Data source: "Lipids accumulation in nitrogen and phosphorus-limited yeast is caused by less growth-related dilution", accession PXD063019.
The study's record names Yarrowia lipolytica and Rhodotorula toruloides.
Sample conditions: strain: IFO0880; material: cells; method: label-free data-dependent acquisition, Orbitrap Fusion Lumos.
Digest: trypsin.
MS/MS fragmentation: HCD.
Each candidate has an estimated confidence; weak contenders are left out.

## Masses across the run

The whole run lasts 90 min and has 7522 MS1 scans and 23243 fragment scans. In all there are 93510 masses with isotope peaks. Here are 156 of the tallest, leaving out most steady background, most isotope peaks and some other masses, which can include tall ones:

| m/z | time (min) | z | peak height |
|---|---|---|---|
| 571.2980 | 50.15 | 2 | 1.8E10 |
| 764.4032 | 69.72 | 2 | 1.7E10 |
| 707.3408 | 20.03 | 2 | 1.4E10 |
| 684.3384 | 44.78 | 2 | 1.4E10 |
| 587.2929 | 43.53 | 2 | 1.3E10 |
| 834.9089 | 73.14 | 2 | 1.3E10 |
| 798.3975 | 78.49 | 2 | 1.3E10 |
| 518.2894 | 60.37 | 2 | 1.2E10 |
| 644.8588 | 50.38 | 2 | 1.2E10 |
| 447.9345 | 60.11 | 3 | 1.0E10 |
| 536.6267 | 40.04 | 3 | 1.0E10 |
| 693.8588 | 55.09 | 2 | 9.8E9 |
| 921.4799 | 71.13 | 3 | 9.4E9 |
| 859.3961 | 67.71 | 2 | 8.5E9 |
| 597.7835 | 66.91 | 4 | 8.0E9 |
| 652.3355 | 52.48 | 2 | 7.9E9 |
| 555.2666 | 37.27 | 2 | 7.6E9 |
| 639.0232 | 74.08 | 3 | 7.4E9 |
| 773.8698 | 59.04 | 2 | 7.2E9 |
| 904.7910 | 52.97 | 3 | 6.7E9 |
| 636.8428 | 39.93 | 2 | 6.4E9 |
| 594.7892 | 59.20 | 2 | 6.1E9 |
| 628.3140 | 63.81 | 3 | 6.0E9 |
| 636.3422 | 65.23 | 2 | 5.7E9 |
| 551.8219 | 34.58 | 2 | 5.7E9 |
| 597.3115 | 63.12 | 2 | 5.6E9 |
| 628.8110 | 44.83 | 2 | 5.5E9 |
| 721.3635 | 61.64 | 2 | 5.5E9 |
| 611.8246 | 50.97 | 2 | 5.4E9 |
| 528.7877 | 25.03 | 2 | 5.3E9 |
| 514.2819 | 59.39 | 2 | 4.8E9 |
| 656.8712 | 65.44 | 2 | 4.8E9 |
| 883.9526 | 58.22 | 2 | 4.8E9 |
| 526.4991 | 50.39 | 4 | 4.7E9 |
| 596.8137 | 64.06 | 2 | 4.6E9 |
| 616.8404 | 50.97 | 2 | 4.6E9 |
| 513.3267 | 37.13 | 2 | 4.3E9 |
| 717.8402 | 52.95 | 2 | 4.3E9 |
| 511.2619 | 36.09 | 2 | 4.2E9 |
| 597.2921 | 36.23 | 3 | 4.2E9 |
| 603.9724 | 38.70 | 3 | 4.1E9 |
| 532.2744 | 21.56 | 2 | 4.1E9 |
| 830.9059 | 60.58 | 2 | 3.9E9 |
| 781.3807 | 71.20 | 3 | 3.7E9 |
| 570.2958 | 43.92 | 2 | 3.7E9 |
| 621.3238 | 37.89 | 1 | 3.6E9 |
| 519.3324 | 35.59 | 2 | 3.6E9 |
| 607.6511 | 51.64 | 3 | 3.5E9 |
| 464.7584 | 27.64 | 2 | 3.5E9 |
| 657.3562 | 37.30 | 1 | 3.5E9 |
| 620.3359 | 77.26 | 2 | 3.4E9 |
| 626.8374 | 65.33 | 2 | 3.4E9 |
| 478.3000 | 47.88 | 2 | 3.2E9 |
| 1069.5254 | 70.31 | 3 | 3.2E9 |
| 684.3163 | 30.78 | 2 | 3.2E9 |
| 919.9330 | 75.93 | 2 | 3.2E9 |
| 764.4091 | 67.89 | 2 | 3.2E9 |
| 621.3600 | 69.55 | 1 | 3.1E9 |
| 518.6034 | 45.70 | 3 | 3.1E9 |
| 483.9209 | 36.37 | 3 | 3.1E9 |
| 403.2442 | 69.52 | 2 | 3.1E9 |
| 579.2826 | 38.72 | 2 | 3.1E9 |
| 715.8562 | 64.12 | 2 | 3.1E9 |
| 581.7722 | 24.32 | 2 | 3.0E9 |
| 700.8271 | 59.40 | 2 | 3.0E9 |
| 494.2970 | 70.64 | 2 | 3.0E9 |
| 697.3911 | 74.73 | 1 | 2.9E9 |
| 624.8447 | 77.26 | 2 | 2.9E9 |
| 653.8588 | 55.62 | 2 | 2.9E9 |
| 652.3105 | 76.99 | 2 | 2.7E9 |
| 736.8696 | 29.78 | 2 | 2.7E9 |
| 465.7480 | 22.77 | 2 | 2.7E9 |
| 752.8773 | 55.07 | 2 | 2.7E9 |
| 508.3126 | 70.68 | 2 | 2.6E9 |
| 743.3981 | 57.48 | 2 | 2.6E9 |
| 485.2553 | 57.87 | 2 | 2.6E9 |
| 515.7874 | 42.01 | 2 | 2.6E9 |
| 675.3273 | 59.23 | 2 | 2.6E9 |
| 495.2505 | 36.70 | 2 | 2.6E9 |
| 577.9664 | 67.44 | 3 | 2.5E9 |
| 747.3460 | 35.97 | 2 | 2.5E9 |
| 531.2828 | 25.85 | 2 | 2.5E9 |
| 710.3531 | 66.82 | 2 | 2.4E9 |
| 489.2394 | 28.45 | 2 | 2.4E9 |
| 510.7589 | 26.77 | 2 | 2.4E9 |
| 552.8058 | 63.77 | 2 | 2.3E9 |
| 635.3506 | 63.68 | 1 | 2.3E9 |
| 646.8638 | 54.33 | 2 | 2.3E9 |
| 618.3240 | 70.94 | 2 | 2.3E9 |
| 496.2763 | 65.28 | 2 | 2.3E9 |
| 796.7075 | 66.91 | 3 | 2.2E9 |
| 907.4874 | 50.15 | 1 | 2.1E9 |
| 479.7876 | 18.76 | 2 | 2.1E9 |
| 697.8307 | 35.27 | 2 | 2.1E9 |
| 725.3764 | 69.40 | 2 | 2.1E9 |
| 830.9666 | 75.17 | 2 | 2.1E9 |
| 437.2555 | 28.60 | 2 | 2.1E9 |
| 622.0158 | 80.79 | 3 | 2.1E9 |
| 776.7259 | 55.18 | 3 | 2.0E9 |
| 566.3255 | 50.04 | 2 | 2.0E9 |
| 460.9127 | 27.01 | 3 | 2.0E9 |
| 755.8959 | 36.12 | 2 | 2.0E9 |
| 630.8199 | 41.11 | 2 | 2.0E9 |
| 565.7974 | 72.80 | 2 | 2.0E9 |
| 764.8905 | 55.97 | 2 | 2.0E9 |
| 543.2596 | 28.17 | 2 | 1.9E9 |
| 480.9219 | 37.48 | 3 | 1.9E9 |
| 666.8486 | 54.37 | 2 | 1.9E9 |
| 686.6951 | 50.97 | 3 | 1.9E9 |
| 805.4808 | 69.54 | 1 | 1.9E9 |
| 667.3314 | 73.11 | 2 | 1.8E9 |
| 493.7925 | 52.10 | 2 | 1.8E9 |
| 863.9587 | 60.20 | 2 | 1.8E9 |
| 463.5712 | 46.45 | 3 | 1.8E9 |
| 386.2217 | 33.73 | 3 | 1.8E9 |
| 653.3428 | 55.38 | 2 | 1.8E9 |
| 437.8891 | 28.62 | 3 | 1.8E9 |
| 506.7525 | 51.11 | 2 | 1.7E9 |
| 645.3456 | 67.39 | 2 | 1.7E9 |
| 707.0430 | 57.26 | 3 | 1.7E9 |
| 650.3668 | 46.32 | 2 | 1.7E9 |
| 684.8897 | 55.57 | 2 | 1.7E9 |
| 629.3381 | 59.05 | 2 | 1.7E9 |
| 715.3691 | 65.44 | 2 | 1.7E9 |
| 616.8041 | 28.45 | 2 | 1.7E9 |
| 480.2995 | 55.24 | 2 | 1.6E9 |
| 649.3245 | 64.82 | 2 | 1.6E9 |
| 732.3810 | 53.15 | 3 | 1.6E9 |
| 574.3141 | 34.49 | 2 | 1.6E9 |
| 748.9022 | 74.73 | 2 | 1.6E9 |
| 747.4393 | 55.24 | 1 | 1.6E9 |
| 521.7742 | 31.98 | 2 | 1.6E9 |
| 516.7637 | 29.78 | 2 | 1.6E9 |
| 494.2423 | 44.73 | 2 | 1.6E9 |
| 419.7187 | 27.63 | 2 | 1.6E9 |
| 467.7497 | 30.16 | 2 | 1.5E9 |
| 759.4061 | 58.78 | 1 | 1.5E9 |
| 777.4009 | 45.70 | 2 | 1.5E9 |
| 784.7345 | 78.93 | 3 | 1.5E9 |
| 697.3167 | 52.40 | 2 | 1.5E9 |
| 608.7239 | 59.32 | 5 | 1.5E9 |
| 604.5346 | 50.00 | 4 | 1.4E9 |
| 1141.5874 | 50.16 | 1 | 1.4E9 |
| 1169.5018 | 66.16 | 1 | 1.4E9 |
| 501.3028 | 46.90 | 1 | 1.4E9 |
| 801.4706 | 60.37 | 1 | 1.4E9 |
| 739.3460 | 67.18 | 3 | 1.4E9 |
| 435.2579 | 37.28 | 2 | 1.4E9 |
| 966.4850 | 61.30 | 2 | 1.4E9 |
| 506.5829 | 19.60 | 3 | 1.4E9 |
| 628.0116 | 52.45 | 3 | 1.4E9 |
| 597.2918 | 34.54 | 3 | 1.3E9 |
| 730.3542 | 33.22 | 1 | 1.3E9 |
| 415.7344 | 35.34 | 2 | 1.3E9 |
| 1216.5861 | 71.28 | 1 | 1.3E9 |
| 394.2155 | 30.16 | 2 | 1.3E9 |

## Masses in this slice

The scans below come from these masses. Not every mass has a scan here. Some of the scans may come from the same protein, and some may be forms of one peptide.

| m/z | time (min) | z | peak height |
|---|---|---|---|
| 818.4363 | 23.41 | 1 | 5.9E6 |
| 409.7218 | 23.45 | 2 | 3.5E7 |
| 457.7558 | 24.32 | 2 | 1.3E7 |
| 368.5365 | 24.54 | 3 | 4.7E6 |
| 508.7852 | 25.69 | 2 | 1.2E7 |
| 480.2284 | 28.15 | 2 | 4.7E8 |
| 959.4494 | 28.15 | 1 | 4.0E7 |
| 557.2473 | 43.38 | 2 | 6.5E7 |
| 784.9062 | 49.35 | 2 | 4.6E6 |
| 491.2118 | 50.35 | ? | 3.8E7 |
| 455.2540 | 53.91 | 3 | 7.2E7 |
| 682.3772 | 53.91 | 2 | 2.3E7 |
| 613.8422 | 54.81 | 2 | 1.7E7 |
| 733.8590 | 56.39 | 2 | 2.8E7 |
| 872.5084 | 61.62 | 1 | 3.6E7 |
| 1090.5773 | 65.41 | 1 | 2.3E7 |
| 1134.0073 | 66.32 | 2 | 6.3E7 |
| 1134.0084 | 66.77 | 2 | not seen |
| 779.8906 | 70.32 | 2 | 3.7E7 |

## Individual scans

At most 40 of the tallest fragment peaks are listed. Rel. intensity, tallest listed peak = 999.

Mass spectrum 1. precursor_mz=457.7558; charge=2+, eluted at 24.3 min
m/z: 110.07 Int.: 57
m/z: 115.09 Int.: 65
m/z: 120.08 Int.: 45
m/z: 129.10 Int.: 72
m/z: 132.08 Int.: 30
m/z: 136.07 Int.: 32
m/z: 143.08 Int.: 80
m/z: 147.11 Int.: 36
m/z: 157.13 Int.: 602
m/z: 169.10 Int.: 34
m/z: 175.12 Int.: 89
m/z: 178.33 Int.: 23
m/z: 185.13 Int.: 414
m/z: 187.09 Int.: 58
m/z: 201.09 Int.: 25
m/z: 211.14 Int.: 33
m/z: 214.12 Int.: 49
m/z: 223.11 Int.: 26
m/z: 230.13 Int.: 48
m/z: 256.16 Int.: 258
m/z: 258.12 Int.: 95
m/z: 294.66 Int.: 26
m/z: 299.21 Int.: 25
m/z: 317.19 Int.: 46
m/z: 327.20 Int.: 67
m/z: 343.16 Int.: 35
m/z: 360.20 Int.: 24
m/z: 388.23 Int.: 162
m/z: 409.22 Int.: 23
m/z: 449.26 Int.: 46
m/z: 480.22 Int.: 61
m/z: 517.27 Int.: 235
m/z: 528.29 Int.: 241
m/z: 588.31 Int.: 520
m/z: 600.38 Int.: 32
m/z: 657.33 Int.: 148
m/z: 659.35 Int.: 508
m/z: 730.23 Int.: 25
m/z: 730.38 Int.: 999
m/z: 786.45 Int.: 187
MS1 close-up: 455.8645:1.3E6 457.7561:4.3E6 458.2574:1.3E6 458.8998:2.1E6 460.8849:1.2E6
Leading candidate: ALAAAEAAAR
Assignment confidence: almost certain
Protein: BY PROTMAP: gi|472585495|gb|EMS23049.1| regulator of chromosome condensation [Rhodosporidium toruloides NP11] gi|647399391|emb|CDR44129.1| RHTO0S09e00232g1_1 [Rhodosporidium toruloides] (FGENESH: predicted gene_11.330, A0A0K3CM03)
Identified fragments:
mz,ion
175.12,y1
317.19,y3
388.23,y4
517.27,y5
588.31,y6
294.66,y6^2+
659.35,y7
730.38,y8
185.13,b2
256.16,b3
327.20,b4
157.13,a2
299.21,a4
115.09,int(AA-28)
143.08,int(AA)
201.09,int(AE)
214.12,int(AAA)
343.16,int(AAAE)

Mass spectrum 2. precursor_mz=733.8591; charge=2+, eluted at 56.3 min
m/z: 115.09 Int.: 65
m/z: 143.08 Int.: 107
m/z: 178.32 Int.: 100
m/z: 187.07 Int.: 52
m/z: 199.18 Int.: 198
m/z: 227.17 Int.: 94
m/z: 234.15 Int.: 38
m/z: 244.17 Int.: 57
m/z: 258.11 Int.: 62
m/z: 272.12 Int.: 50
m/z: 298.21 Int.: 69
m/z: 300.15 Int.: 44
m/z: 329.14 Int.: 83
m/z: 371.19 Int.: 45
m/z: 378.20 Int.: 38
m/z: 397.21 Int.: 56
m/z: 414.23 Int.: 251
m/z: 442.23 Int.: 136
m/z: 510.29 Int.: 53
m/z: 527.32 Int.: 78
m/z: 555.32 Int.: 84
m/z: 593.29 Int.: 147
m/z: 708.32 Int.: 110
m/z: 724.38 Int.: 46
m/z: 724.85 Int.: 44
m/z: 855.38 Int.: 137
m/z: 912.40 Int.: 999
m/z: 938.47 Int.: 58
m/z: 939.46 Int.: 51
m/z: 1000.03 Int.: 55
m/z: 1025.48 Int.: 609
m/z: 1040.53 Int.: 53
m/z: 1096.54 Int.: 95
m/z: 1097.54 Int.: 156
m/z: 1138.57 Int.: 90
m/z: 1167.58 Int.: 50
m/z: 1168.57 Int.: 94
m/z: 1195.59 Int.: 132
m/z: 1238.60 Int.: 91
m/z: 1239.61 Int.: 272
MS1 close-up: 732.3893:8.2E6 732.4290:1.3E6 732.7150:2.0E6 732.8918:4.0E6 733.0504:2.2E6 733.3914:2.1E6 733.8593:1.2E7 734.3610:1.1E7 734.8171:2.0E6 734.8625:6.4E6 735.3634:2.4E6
Leading candidate: AAEGLLGFDGSAGSSK
Assignment confidence: almost certain
Protein: BY PROTMAP: gi|472585495|gb|EMS23049.1| regulator of chromosome condensation [Rhodosporidium toruloides NP11] gi|647399391|emb|CDR44129.1| RHTO0S09e00232g1_1 [Rhodosporidium toruloides] (FGENESH: predicted gene_11.330, A0A0K3CM03)
Identified fragments:
mz,ion
234.15,y2
378.20,y4
593.29,y7
708.32,y8
855.38,y9
912.40,y10
1025.48,y11
1138.57,y12
1195.59,y13
143.08,b2
272.12,b3
329.14,b4
442.23,b5
555.32,b6
115.09,a2
414.23,a5
527.32,a6
724.85,prec-18^2+
187.07,int(EG)
199.18,int(LL-28)
227.17,int(LL)
258.11,int(AEG)
300.15,int(EGL)
371.19,int(AEGL)

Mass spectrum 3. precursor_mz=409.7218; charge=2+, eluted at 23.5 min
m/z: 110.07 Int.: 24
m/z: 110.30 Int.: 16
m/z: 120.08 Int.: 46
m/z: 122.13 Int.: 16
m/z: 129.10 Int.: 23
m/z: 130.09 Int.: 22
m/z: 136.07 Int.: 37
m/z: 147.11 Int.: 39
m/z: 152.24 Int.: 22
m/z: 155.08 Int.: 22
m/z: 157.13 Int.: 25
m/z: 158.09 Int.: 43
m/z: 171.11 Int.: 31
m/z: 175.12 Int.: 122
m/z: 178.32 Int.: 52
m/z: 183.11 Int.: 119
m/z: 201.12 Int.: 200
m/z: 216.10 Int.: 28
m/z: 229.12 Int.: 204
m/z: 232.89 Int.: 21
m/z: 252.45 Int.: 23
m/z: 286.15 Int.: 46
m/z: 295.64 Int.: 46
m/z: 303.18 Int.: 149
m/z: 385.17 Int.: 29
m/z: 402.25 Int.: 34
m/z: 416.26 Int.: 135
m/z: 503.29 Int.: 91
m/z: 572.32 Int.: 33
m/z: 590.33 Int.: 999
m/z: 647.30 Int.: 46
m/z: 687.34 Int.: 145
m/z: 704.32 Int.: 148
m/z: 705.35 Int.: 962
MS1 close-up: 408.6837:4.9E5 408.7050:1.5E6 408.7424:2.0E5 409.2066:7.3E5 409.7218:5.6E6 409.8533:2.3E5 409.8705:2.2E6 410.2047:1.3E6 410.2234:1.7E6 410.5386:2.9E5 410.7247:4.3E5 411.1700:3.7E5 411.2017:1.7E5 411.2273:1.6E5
Leading candidate: IDSSLGAR
Assignment confidence: almost certain
Protein: FGENESH: predicted gene_16.117 protein (SEY1, A0A0K3CRV0)
Identified fragments:
mz,ion
175.12,y1
303.18,y3
416.26,y4
503.29,y5
590.33,y6
705.35,y7
229.12,b2
158.09,y1-17
286.15,y3-17
572.32,y6-18
687.34,y7-18
385.17,b4-18
201.12,a2
171.11,int(LG)

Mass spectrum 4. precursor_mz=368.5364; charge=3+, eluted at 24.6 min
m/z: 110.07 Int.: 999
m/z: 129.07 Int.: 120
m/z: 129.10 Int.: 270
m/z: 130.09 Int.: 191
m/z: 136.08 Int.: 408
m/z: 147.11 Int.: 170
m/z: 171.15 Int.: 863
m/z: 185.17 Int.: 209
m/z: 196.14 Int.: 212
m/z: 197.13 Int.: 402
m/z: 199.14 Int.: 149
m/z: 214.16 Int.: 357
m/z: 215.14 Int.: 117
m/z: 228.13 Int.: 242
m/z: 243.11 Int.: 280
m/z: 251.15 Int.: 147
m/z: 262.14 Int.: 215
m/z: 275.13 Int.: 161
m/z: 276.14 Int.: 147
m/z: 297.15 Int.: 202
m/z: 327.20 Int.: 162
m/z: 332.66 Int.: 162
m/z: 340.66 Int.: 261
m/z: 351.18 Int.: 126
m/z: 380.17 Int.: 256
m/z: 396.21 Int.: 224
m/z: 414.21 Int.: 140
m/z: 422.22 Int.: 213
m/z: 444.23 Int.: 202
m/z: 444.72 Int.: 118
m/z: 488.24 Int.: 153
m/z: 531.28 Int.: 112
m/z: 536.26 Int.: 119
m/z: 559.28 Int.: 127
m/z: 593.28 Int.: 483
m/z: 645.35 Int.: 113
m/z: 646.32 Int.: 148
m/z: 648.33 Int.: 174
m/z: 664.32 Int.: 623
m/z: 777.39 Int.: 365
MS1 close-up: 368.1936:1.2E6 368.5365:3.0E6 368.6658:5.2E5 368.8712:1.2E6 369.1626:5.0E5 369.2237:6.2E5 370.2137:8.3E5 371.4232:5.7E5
Leading candidate: VVQIAGGVHHS
Assignment confidence: almost certain
Protein: BY PROTMAP: gi|472585495|gb|EMS23049.1| regulator of chromosome condensation [Rhodosporidium toruloides NP11] gi|647399391|emb|CDR44129.1| RHTO0S09e00232g1_1 [Rhodosporidium toruloides] (FGENESH: predicted gene_11.330, A0A0K3CM03)
Identified fragments:
mz,ion
243.11,y2
380.17,y3
536.26,y5
593.28,y6
297.15,y6^2+
664.32,y7
332.66,y7^2+
199.14,b2
327.20,b3
646.32,y7-18
444.23,y9-18^2+
444.72,y9-17^2+
171.15,a2
129.07,int(AG)
228.13,int(VQ)
275.13,int(HH)
351.18,int(GGVH)
110.07,imm H

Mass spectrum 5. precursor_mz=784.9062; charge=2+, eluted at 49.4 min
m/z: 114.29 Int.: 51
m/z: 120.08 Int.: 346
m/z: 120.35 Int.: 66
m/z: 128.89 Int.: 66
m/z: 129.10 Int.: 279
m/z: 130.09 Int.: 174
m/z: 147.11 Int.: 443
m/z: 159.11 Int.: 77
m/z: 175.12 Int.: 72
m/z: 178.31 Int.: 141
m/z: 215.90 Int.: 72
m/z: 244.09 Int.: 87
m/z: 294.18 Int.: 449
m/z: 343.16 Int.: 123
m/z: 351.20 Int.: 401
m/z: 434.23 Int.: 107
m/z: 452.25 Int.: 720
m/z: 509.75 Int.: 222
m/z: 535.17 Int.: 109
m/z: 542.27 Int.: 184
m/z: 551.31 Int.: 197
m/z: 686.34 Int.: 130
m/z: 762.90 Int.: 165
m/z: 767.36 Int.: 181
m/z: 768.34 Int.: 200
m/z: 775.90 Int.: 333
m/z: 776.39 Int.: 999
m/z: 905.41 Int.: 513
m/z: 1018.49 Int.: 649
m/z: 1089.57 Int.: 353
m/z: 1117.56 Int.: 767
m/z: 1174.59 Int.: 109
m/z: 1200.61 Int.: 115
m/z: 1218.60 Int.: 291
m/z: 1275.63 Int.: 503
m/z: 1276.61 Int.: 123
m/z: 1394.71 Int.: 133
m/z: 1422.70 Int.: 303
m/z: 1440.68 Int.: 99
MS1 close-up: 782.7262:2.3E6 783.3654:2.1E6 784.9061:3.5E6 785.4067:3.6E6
Leading candidate: RFAGTQDELVTGFK
Assignment confidence: highly likely
Protein: BY PROTMAP: gi|472586460|gb|EMS23988.1| ubiquitin-conjugating enzyme E2 Q [Rhodosporidium toruloides NP11] gi|647397451|emb|CDR40455.1| RHTO0S05e03730g1_1 [Rhodosporidium toruloides] (FGENESH: predicted gene_6.390, A0A0K3CGA7)
Identified fragments:
mz,ion
147.11,y1
294.18,y2
351.20,y3
452.25,y4
551.31,y5
905.41,b8
1018.49,b9
509.75,b9^2+
1117.56,b10
1218.60,b11
1275.63,b12
1422.70,b13
129.10,y1-18
130.09,y1-17
434.23,y4-18
1394.71,y13-18
1200.61,b11-18
775.90,prec-18^2+
776.39,prec-17^2+
244.09,int(QD)
120.08,imm F

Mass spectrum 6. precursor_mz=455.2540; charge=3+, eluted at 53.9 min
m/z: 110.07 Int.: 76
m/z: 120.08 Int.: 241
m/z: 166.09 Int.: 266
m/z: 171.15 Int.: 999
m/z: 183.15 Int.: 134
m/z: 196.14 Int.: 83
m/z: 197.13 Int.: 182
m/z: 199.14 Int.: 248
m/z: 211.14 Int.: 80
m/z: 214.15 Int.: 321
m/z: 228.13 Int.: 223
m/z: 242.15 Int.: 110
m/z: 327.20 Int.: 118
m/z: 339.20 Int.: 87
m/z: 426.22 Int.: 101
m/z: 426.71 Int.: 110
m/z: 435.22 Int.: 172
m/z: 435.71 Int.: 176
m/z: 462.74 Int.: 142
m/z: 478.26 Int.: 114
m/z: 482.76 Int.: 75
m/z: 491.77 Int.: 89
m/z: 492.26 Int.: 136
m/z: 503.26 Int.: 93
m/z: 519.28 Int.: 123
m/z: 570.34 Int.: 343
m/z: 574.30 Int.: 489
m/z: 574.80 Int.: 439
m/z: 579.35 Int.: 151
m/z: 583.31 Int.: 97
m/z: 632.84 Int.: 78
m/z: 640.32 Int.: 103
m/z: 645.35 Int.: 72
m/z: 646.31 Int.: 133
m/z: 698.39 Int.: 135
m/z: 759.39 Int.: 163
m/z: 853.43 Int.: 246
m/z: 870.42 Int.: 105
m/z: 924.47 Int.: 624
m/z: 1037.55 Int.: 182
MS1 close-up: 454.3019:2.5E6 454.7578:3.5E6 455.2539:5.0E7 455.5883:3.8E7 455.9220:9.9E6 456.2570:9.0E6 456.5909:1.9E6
Compared with scan 4, the neutral mass is about 260.15 Da heavier. Shared peaks include scan 4's b2 and b3. Moved by the same mass, divided by the ion's charge: scan 4's y2 to 503.26 (y4 here), y3 to 640.32 (y5 here), y6 to 853.43 (y8 here), y7 to 924.47 (y9 here), y7^2+ to 462.74 (y9^2+ here).
Leading candidate: VVQIAGGVHHSLF
Assignment confidence: almost certain
Protein: BY PROTMAP: gi|472585495|gb|EMS23049.1| regulator of chromosome condensation [Rhodosporidium toruloides NP11] gi|647399391|emb|CDR44129.1| RHTO0S09e00232g1_1 [Rhodosporidium toruloides] (FGENESH: predicted gene_11.330, A0A0K3CM03)
Identified fragments:
mz,ion
166.09,y1
503.26,y4
640.32,y5
853.43,y8
924.47,y9
462.74,y9^2+
1037.55,y10
519.28,y10^2+
583.31,y11^2+
632.84,y12^2+
199.14,b2
327.20,b3
574.30,y11-18^2+
574.80,y11-17^2+
171.15,a2
214.15,int(QI-28)
228.13,int(VQ)
242.15,int(QI)
110.07,imm H
120.08,imm F

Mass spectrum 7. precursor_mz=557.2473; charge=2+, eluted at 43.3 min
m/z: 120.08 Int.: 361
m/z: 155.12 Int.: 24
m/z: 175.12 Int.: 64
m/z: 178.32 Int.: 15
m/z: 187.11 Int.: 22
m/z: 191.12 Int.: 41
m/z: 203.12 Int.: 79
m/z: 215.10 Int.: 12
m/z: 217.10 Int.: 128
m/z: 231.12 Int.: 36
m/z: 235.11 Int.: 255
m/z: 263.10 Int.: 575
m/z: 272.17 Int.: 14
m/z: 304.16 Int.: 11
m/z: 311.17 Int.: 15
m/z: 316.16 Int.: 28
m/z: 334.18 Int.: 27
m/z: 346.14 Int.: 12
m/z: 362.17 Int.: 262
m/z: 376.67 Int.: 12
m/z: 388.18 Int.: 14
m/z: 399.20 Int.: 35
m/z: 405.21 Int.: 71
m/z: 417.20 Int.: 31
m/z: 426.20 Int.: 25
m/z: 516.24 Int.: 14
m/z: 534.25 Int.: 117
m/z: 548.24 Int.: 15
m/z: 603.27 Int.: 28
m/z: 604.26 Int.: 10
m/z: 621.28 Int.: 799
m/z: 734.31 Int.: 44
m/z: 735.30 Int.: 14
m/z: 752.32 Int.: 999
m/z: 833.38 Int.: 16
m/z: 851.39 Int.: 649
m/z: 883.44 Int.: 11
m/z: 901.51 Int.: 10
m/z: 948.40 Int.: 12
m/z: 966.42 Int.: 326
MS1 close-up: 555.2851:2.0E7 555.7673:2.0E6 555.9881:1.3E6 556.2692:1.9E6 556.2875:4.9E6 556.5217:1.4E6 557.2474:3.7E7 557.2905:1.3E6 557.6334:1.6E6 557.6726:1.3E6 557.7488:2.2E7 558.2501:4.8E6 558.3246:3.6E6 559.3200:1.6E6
Leading candidate: FDVMSETER
Assignment confidence: almost certain
Protein: FGENESH: predicted gene_16.117 protein (SEY1, A0A0K3CRV0)
Identified fragments:
mz,ion
175.12,y1
304.16,y2
405.21,y3
534.25,y4
621.28,y5
752.32,y6
376.67,y6^2+
851.39,y7
426.20,y7^2+
966.42,y8
263.10,b2
362.17,b3
388.18,y3-17
516.24,y4-18
603.27,y5-18
604.26,y5-17
734.31,y6-18
735.30,y6-17
833.38,y7-18
948.40,y8-18
235.11,a2
334.18,a3
548.24,prec-18^2+
187.11,int(DV-28)
203.12,int(VM-28)
215.10,int(DV)
231.12,int(VM)
346.14,int(DVM)
120.08,imm F

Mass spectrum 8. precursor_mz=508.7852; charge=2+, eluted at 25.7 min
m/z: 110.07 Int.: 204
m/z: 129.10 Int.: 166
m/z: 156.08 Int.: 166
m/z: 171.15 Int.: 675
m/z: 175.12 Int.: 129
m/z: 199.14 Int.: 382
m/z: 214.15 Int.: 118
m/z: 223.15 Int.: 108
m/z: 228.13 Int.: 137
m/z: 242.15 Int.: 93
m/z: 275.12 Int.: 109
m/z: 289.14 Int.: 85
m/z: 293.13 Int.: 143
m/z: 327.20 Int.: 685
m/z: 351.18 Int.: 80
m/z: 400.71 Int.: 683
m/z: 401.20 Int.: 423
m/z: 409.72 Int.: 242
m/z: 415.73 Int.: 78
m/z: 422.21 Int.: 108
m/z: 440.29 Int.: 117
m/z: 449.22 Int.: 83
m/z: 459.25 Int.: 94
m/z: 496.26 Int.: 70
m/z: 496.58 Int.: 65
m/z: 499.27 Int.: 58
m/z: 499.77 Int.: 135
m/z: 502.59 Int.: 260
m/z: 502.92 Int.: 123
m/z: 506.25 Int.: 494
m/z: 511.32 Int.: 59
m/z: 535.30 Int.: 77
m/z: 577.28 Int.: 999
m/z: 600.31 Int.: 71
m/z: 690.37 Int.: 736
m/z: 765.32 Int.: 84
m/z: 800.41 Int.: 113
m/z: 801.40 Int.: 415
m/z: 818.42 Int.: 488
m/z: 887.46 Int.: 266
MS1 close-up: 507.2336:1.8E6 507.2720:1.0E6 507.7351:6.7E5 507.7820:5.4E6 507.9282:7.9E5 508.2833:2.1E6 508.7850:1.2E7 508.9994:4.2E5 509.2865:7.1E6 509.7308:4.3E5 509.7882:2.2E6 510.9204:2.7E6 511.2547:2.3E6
Relative to scan 4, this peptide measures about 87.03 Da lighter. Shared peaks include scan 4's b2 and b3. Moved by the same mass: that scan's y2 to 156.08 (y1 here), y3 to 293.13 (y2 here), y5 to 449.22 (y4 here), y6 to 506.25 (y5 here), y7 to 577.28 (y6 here).
Leading candidate: VVQIAGGVHH
Assignment confidence: almost certain
Protein: BY PROTMAP: gi|472585495|gb|EMS23049.1| regulator of chromosome condensation [Rhodosporidium toruloides NP11] gi|647399391|emb|CDR44129.1| RHTO0S09e00232g1_1 [Rhodosporidium toruloides] (FGENESH: predicted gene_11.330, A0A0K3CM03)
Identified fragments:
mz,ion
156.08,y1
293.13,y2
449.22,y4
506.25,y5
577.28,y6
289.14,y6^2+
690.37,y7
818.42,y8
409.72,y8^2+
459.25,y9^2+
199.14,b2
327.20,b3
440.29,b4
511.32,b5
275.12,y2-18
801.40,y8-17
401.20,y8-17^2+
171.15,a2
214.15,int(QI-28)
228.13,int(VQ)
242.15,int(QI)
351.18,int(GGVH)
110.07,imm H

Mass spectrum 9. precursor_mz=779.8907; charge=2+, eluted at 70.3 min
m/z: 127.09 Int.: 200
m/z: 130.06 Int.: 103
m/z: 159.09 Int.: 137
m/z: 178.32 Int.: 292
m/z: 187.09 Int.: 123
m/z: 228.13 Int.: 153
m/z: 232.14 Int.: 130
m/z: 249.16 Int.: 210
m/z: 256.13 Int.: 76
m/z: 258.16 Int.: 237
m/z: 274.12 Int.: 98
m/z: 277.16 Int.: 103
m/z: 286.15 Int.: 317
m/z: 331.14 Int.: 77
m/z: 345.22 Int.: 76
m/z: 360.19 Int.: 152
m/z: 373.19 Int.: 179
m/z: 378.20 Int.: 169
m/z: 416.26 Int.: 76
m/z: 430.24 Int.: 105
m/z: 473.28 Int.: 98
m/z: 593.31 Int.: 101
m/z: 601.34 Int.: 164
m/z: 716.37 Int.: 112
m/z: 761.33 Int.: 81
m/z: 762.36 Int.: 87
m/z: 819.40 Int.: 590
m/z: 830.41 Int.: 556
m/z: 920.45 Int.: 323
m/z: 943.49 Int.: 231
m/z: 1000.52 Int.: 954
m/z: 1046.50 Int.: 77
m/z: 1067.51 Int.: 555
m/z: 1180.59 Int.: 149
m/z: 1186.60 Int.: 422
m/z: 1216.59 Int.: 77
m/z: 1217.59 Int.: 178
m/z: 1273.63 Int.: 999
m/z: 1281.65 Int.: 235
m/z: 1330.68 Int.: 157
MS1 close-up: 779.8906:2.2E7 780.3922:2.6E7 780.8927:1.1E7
Leading candidate: VWSWGINDNAALGR
Assignment confidence: almost certain
Protein: BY PROTMAP: gi|472585495|gb|EMS23049.1| regulator of chromosome condensation [Rhodosporidium toruloides NP11] gi|647399391|emb|CDR44129.1| RHTO0S09e00232g1_1 [Rhodosporidium toruloides] (FGENESH: predicted gene_11.330, A0A0K3CM03)
Identified fragments:
mz,ion
232.14,y2
345.22,y3
416.26,y4
601.34,y6
716.37,y7
830.41,y8
943.49,y9
1000.52,y10
1186.60,y11
1273.63,y12
286.15,b2
373.19,b3
258.16,a2
228.13,int(IN)
274.12,int(WS)
331.14,int(SWG)
159.09,imm W

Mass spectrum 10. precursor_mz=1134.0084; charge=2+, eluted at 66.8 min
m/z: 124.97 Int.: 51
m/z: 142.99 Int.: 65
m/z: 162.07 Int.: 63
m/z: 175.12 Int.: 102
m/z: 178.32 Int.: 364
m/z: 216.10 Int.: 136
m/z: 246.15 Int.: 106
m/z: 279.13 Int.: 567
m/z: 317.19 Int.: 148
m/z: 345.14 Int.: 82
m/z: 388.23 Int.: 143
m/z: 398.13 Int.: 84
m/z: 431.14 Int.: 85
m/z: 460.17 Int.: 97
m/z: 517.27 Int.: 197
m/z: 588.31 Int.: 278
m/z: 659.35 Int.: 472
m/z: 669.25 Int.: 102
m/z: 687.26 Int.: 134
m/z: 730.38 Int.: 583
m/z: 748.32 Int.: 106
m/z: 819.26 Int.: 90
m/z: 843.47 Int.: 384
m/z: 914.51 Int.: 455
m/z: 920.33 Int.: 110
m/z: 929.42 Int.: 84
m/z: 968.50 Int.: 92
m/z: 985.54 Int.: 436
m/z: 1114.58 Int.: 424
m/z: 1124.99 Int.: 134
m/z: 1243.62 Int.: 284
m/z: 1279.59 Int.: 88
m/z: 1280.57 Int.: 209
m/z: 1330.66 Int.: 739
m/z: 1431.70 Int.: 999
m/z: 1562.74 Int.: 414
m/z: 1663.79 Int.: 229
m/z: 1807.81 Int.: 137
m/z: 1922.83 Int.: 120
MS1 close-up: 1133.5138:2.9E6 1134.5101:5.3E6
Relative to scan 1, the neutral mass is about 1352.51 Da heavier. Recurring here: scan 1's y1, y3, y4, y5, y6, y7 and y8.
Leading candidate: TNEDGSTMTSEEAALAAAEAAAR
Assignment confidence: almost certain
Protein: BY PROTMAP: gi|472585495|gb|EMS23049.1| regulator of chromosome condensation [Rhodosporidium toruloides NP11] gi|647399391|emb|CDR44129.1| RHTO0S09e00232g1_1 [Rhodosporidium toruloides] (FGENESH: predicted gene_11.330, A0A0K3CM03)
Identified fragments:
mz,ion
175.12,y1
246.15,y2
317.19,y3
388.23,y4
517.27,y5
588.31,y6
659.35,y7
730.38,y8
843.47,y9
914.51,y10
985.54,y11
1114.58,y12
1243.62,y13
1330.66,y14
1431.70,y15
1562.74,y16
1663.79,y17
216.10,b2
345.14,b3
460.17,b4
687.26,b7-18
920.33,b9-17
1124.99,prec-18^2+

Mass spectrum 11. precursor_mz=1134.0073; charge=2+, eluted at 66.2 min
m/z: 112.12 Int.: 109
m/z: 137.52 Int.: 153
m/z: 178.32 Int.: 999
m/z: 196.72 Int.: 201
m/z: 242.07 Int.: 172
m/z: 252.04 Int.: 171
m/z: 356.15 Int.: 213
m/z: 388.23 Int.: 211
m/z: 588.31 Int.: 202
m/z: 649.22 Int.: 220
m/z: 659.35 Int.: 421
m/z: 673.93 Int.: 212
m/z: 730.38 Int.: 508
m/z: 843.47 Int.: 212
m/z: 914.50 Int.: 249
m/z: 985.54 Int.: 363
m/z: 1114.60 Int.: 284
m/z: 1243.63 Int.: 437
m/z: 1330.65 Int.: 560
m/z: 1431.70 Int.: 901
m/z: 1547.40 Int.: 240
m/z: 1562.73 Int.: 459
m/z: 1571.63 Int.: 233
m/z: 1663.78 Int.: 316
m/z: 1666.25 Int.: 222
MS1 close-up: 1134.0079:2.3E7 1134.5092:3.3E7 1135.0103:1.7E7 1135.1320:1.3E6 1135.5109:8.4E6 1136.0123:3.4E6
Same precursor as scan 10. Shared peaks include scan 10's y10, y11, y12, y13, y14, y15, y16 and y17.
Leading candidate: TNEDGSTMTSEEAALAAAEAAAR
Assignment confidence: almost certain
Protein: BY PROTMAP: gi|472585495|gb|EMS23049.1| regulator of chromosome condensation [Rhodosporidium toruloides NP11] gi|647399391|emb|CDR44129.1| RHTO0S09e00232g1_1 [Rhodosporidium toruloides] (FGENESH: predicted gene_11.330, A0A0K3CM03)
Identified fragments:
mz,ion
388.23,y4
588.31,y6
659.35,y7
730.38,y8
843.47,y9
914.50,y10
985.54,y11
1114.60,y12
1243.63,y13
1330.65,y14
1431.70,y15
1562.73,y16
1663.78,y17

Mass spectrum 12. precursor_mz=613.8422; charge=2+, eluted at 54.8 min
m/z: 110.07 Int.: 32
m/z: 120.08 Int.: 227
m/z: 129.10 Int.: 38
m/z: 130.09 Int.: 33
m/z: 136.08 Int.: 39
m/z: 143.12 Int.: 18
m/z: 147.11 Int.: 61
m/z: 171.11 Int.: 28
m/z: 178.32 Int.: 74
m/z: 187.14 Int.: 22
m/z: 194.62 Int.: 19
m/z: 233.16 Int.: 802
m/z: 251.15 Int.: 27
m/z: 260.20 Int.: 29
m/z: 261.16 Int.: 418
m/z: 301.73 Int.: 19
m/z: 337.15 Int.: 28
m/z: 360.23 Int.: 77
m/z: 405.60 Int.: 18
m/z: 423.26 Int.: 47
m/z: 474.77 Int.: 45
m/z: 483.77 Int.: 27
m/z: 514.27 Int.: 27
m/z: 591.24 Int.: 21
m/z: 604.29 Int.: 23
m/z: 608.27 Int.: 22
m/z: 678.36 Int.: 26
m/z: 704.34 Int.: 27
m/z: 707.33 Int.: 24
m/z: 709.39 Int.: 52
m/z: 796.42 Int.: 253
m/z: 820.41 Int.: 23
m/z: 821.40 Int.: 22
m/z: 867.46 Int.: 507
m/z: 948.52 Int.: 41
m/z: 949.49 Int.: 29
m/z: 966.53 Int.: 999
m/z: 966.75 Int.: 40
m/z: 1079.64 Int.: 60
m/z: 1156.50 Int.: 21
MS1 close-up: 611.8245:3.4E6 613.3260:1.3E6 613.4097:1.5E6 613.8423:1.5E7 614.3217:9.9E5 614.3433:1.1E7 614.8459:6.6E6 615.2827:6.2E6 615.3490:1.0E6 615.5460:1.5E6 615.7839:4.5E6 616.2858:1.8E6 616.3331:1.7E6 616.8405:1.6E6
Leading candidate: FIVASNTAYLK
Assignment confidence: almost certain
Protein: BY PROTMAP: gi|472586460|gb|EMS23988.1| ubiquitin-conjugating enzyme E2 Q [Rhodosporidium toruloides NP11] gi|647397451|emb|CDR40455.1| RHTO0S05e03730g1_1 [Rhodosporidium toruloides] (FGENESH: predicted gene_6.390, A0A0K3CGA7)
Identified fragments:
mz,ion
147.11,y1
260.20,y2
423.26,y3
709.39,y6
796.42,y7
867.46,y8
966.53,y9
483.77,y9^2+
261.16,b2
360.23,b3
129.10,y1-18
130.09,y1-17
948.52,y9-18
474.77,y9-18^2+
949.49,b9-18
233.16,a2
143.12,int(VA-28)
171.11,int(VA)
120.08,imm F
136.08,imm Y

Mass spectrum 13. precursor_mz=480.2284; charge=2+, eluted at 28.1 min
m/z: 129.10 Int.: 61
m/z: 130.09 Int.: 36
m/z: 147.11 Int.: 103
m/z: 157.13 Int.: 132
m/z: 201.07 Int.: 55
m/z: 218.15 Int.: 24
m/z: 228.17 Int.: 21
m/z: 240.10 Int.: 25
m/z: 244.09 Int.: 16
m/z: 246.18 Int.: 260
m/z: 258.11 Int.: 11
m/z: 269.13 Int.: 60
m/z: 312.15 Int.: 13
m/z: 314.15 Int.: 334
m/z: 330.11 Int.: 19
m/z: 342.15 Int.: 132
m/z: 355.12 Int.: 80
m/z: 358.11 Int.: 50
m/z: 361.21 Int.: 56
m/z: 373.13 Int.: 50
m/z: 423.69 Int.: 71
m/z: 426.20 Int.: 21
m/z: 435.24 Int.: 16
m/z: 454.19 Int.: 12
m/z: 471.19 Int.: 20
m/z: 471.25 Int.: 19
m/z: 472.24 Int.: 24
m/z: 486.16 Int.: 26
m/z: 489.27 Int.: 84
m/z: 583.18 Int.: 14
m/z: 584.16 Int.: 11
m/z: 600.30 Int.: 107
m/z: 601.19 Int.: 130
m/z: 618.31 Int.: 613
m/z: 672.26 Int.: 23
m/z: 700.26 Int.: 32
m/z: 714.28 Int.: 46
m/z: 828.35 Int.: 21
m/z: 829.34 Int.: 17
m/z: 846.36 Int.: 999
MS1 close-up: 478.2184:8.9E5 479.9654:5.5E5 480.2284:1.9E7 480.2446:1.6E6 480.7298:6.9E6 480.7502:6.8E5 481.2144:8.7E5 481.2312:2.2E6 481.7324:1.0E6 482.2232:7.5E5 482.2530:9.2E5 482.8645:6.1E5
Leading candidate: LC[Nethylmaleimide]EQDVK
Assignment confidence: almost certain
Protein: RHTO0S19e02564g1_1 (RHTO0S_19e02564g, A0A061BNQ0)
Identified fragments:
mz,ion
147.11,y1
246.18,y2
361.21,y3
489.27,y4
618.31,y5
846.36,y6
423.69,y6^2+
342.15,b2
471.19,b3
714.28,b5
129.10,y1-18
130.09,y1-17
228.17,y2-18
471.25,y4-18
472.24,y4-17
600.30,y5-18
828.35,y6-18
829.34,y6-17
314.15,a2
240.10,int(EQ-18)
244.09,int(QD)
258.11,int(EQ)
330.11,int(C[Nethylmaleimide]E-28)
355.12,int(EQD-18)
358.11,int(C[Nethylmaleimide]E)
373.13,int(EQD)
486.16,int(C[Nethylmaleimide]EQ)
601.19,int(C[Nethylmaleimide]EQD)

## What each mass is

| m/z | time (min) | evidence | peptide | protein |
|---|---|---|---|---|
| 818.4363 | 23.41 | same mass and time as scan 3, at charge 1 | IDSSLGAR | SEY1 |
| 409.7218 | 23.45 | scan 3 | IDSSLGAR | SEY1 |
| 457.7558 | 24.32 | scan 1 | ALAAAEAAAR | BY PROTMAP: gi|472585495|gb|EMS23049.1| regulator of chromosome condensation [Rhodosporidium toruloides NP11] gi|647399391|emb|CDR44129.1| RHTO0S09e00232g1_1 [Rhodosporidium toruloides] (A0A0K3CM03) |
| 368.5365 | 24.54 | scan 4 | VVQIAGGVHHS | BY PROTMAP: gi|472585495|gb|EMS23049.1| regulator of chromosome condensation [Rhodosporidium toruloides NP11] gi|647399391|emb|CDR44129.1| RHTO0S09e00232g1_1 [Rhodosporidium toruloides] (A0A0K3CM03) |
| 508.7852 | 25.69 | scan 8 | VVQIAGGVHH | BY PROTMAP: gi|472585495|gb|EMS23049.1| regulator of chromosome condensation [Rhodosporidium toruloides NP11] gi|647399391|emb|CDR44129.1| RHTO0S09e00232g1_1 [Rhodosporidium toruloides] (A0A0K3CM03) |
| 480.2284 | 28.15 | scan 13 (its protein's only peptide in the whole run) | LC[Nethylmaleimide]EQDVK | RHTO0S19e02564g1_1 (A0A061BNQ0) (rests on one peptide) |
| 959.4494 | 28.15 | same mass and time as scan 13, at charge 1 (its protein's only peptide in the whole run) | LC[Nethylmaleimide]EQDVK | RHTO0S19e02564g1_1 (A0A061BNQ0) (rests on one peptide) |
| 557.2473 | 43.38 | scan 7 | FDVMSETER | SEY1 |
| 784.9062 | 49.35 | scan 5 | RFAGTQDELVTGFK | BY PROTMAP: gi|472586460|gb|EMS23988.1| ubiquitin-conjugating enzyme E2 Q [Rhodosporidium toruloides NP11] gi|647397451|emb|CDR40455.1| RHTO0S05e03730g1_1 [Rhodosporidium toruloides] (A0A0K3CGA7) |
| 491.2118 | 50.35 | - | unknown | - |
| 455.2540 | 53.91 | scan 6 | VVQIAGGVHHSLF | BY PROTMAP: gi|472585495|gb|EMS23049.1| regulator of chromosome condensation [Rhodosporidium toruloides NP11] gi|647399391|emb|CDR44129.1| RHTO0S09e00232g1_1 [Rhodosporidium toruloides] (A0A0K3CM03) |
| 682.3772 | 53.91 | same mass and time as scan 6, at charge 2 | VVQIAGGVHHSLF | BY PROTMAP: gi|472585495|gb|EMS23049.1| regulator of chromosome condensation [Rhodosporidium toruloides NP11] gi|647399391|emb|CDR44129.1| RHTO0S09e00232g1_1 [Rhodosporidium toruloides] (A0A0K3CM03) |
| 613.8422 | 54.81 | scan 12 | FIVASNTAYLK | BY PROTMAP: gi|472586460|gb|EMS23988.1| ubiquitin-conjugating enzyme E2 Q [Rhodosporidium toruloides NP11] gi|647397451|emb|CDR40455.1| RHTO0S05e03730g1_1 [Rhodosporidium toruloides] (A0A0K3CGA7) |
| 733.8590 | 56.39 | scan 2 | AAEGLLGFDGSAGSSK | BY PROTMAP: gi|472585495|gb|EMS23049.1| regulator of chromosome condensation [Rhodosporidium toruloides NP11] gi|647399391|emb|CDR44129.1| RHTO0S09e00232g1_1 [Rhodosporidium toruloides] (A0A0K3CM03) |
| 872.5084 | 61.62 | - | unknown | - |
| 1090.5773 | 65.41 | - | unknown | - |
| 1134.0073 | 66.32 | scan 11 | TNEDGSTMTSEEAALAAAEAAAR | BY PROTMAP: gi|472585495|gb|EMS23049.1| regulator of chromosome condensation [Rhodosporidium toruloides NP11] gi|647399391|emb|CDR44129.1| RHTO0S09e00232g1_1 [Rhodosporidium toruloides] (A0A0K3CM03) |
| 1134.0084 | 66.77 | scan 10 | TNEDGSTMTSEEAALAAAEAAAR | BY PROTMAP: gi|472585495|gb|EMS23049.1| regulator of chromosome condensation [Rhodosporidium toruloides NP11] gi|647399391|emb|CDR44129.1| RHTO0S09e00232g1_1 [Rhodosporidium toruloides] (A0A0K3CM03) |
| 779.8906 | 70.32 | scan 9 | VWSWGINDNAALGR | BY PROTMAP: gi|472585495|gb|EMS23049.1| regulator of chromosome condensation [Rhodosporidium toruloides NP11] gi|647399391|emb|CDR44129.1| RHTO0S09e00232g1_1 [Rhodosporidium toruloides] (A0A0K3CM03) |

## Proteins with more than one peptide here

- Scans 1, 2, 4, 6, 8, 9, 10 and 11: 7 peptides of BY PROTMAP: gi|472585495|gb|EMS23049.1| regulator of chromosome condensation [Rhodosporidium toruloides NP11] gi|647399391|emb|CDR44129.1| RHTO0S09e00232g1_1 [Rhodosporidium toruloides] (FGENESH: predicted gene_11.330, A0A0K3CM03). These scans cover residues 225-238, 294-309, 440-452 and 514-536 of its 722 residues.
- Scans 3 and 7: 2 peptides of FGENESH: predicted gene_16.117 protein (SEY1, A0A0K3CRV0). These scans cover residues 121-129 and 387-394 of its 867 residues.
- Scans 5 and 12: 2 peptides of BY PROTMAP: gi|472586460|gb|EMS23988.1| ubiquitin-conjugating enzyme E2 Q [Rhodosporidium toruloides NP11] gi|647397451|emb|CDR40455.1| RHTO0S05e03730g1_1 [Rhodosporidium toruloides] (FGENESH: predicted gene_6.390, A0A0K3CGA7). These scans cover residues 146-159 and 664-674 of its 1141 residues.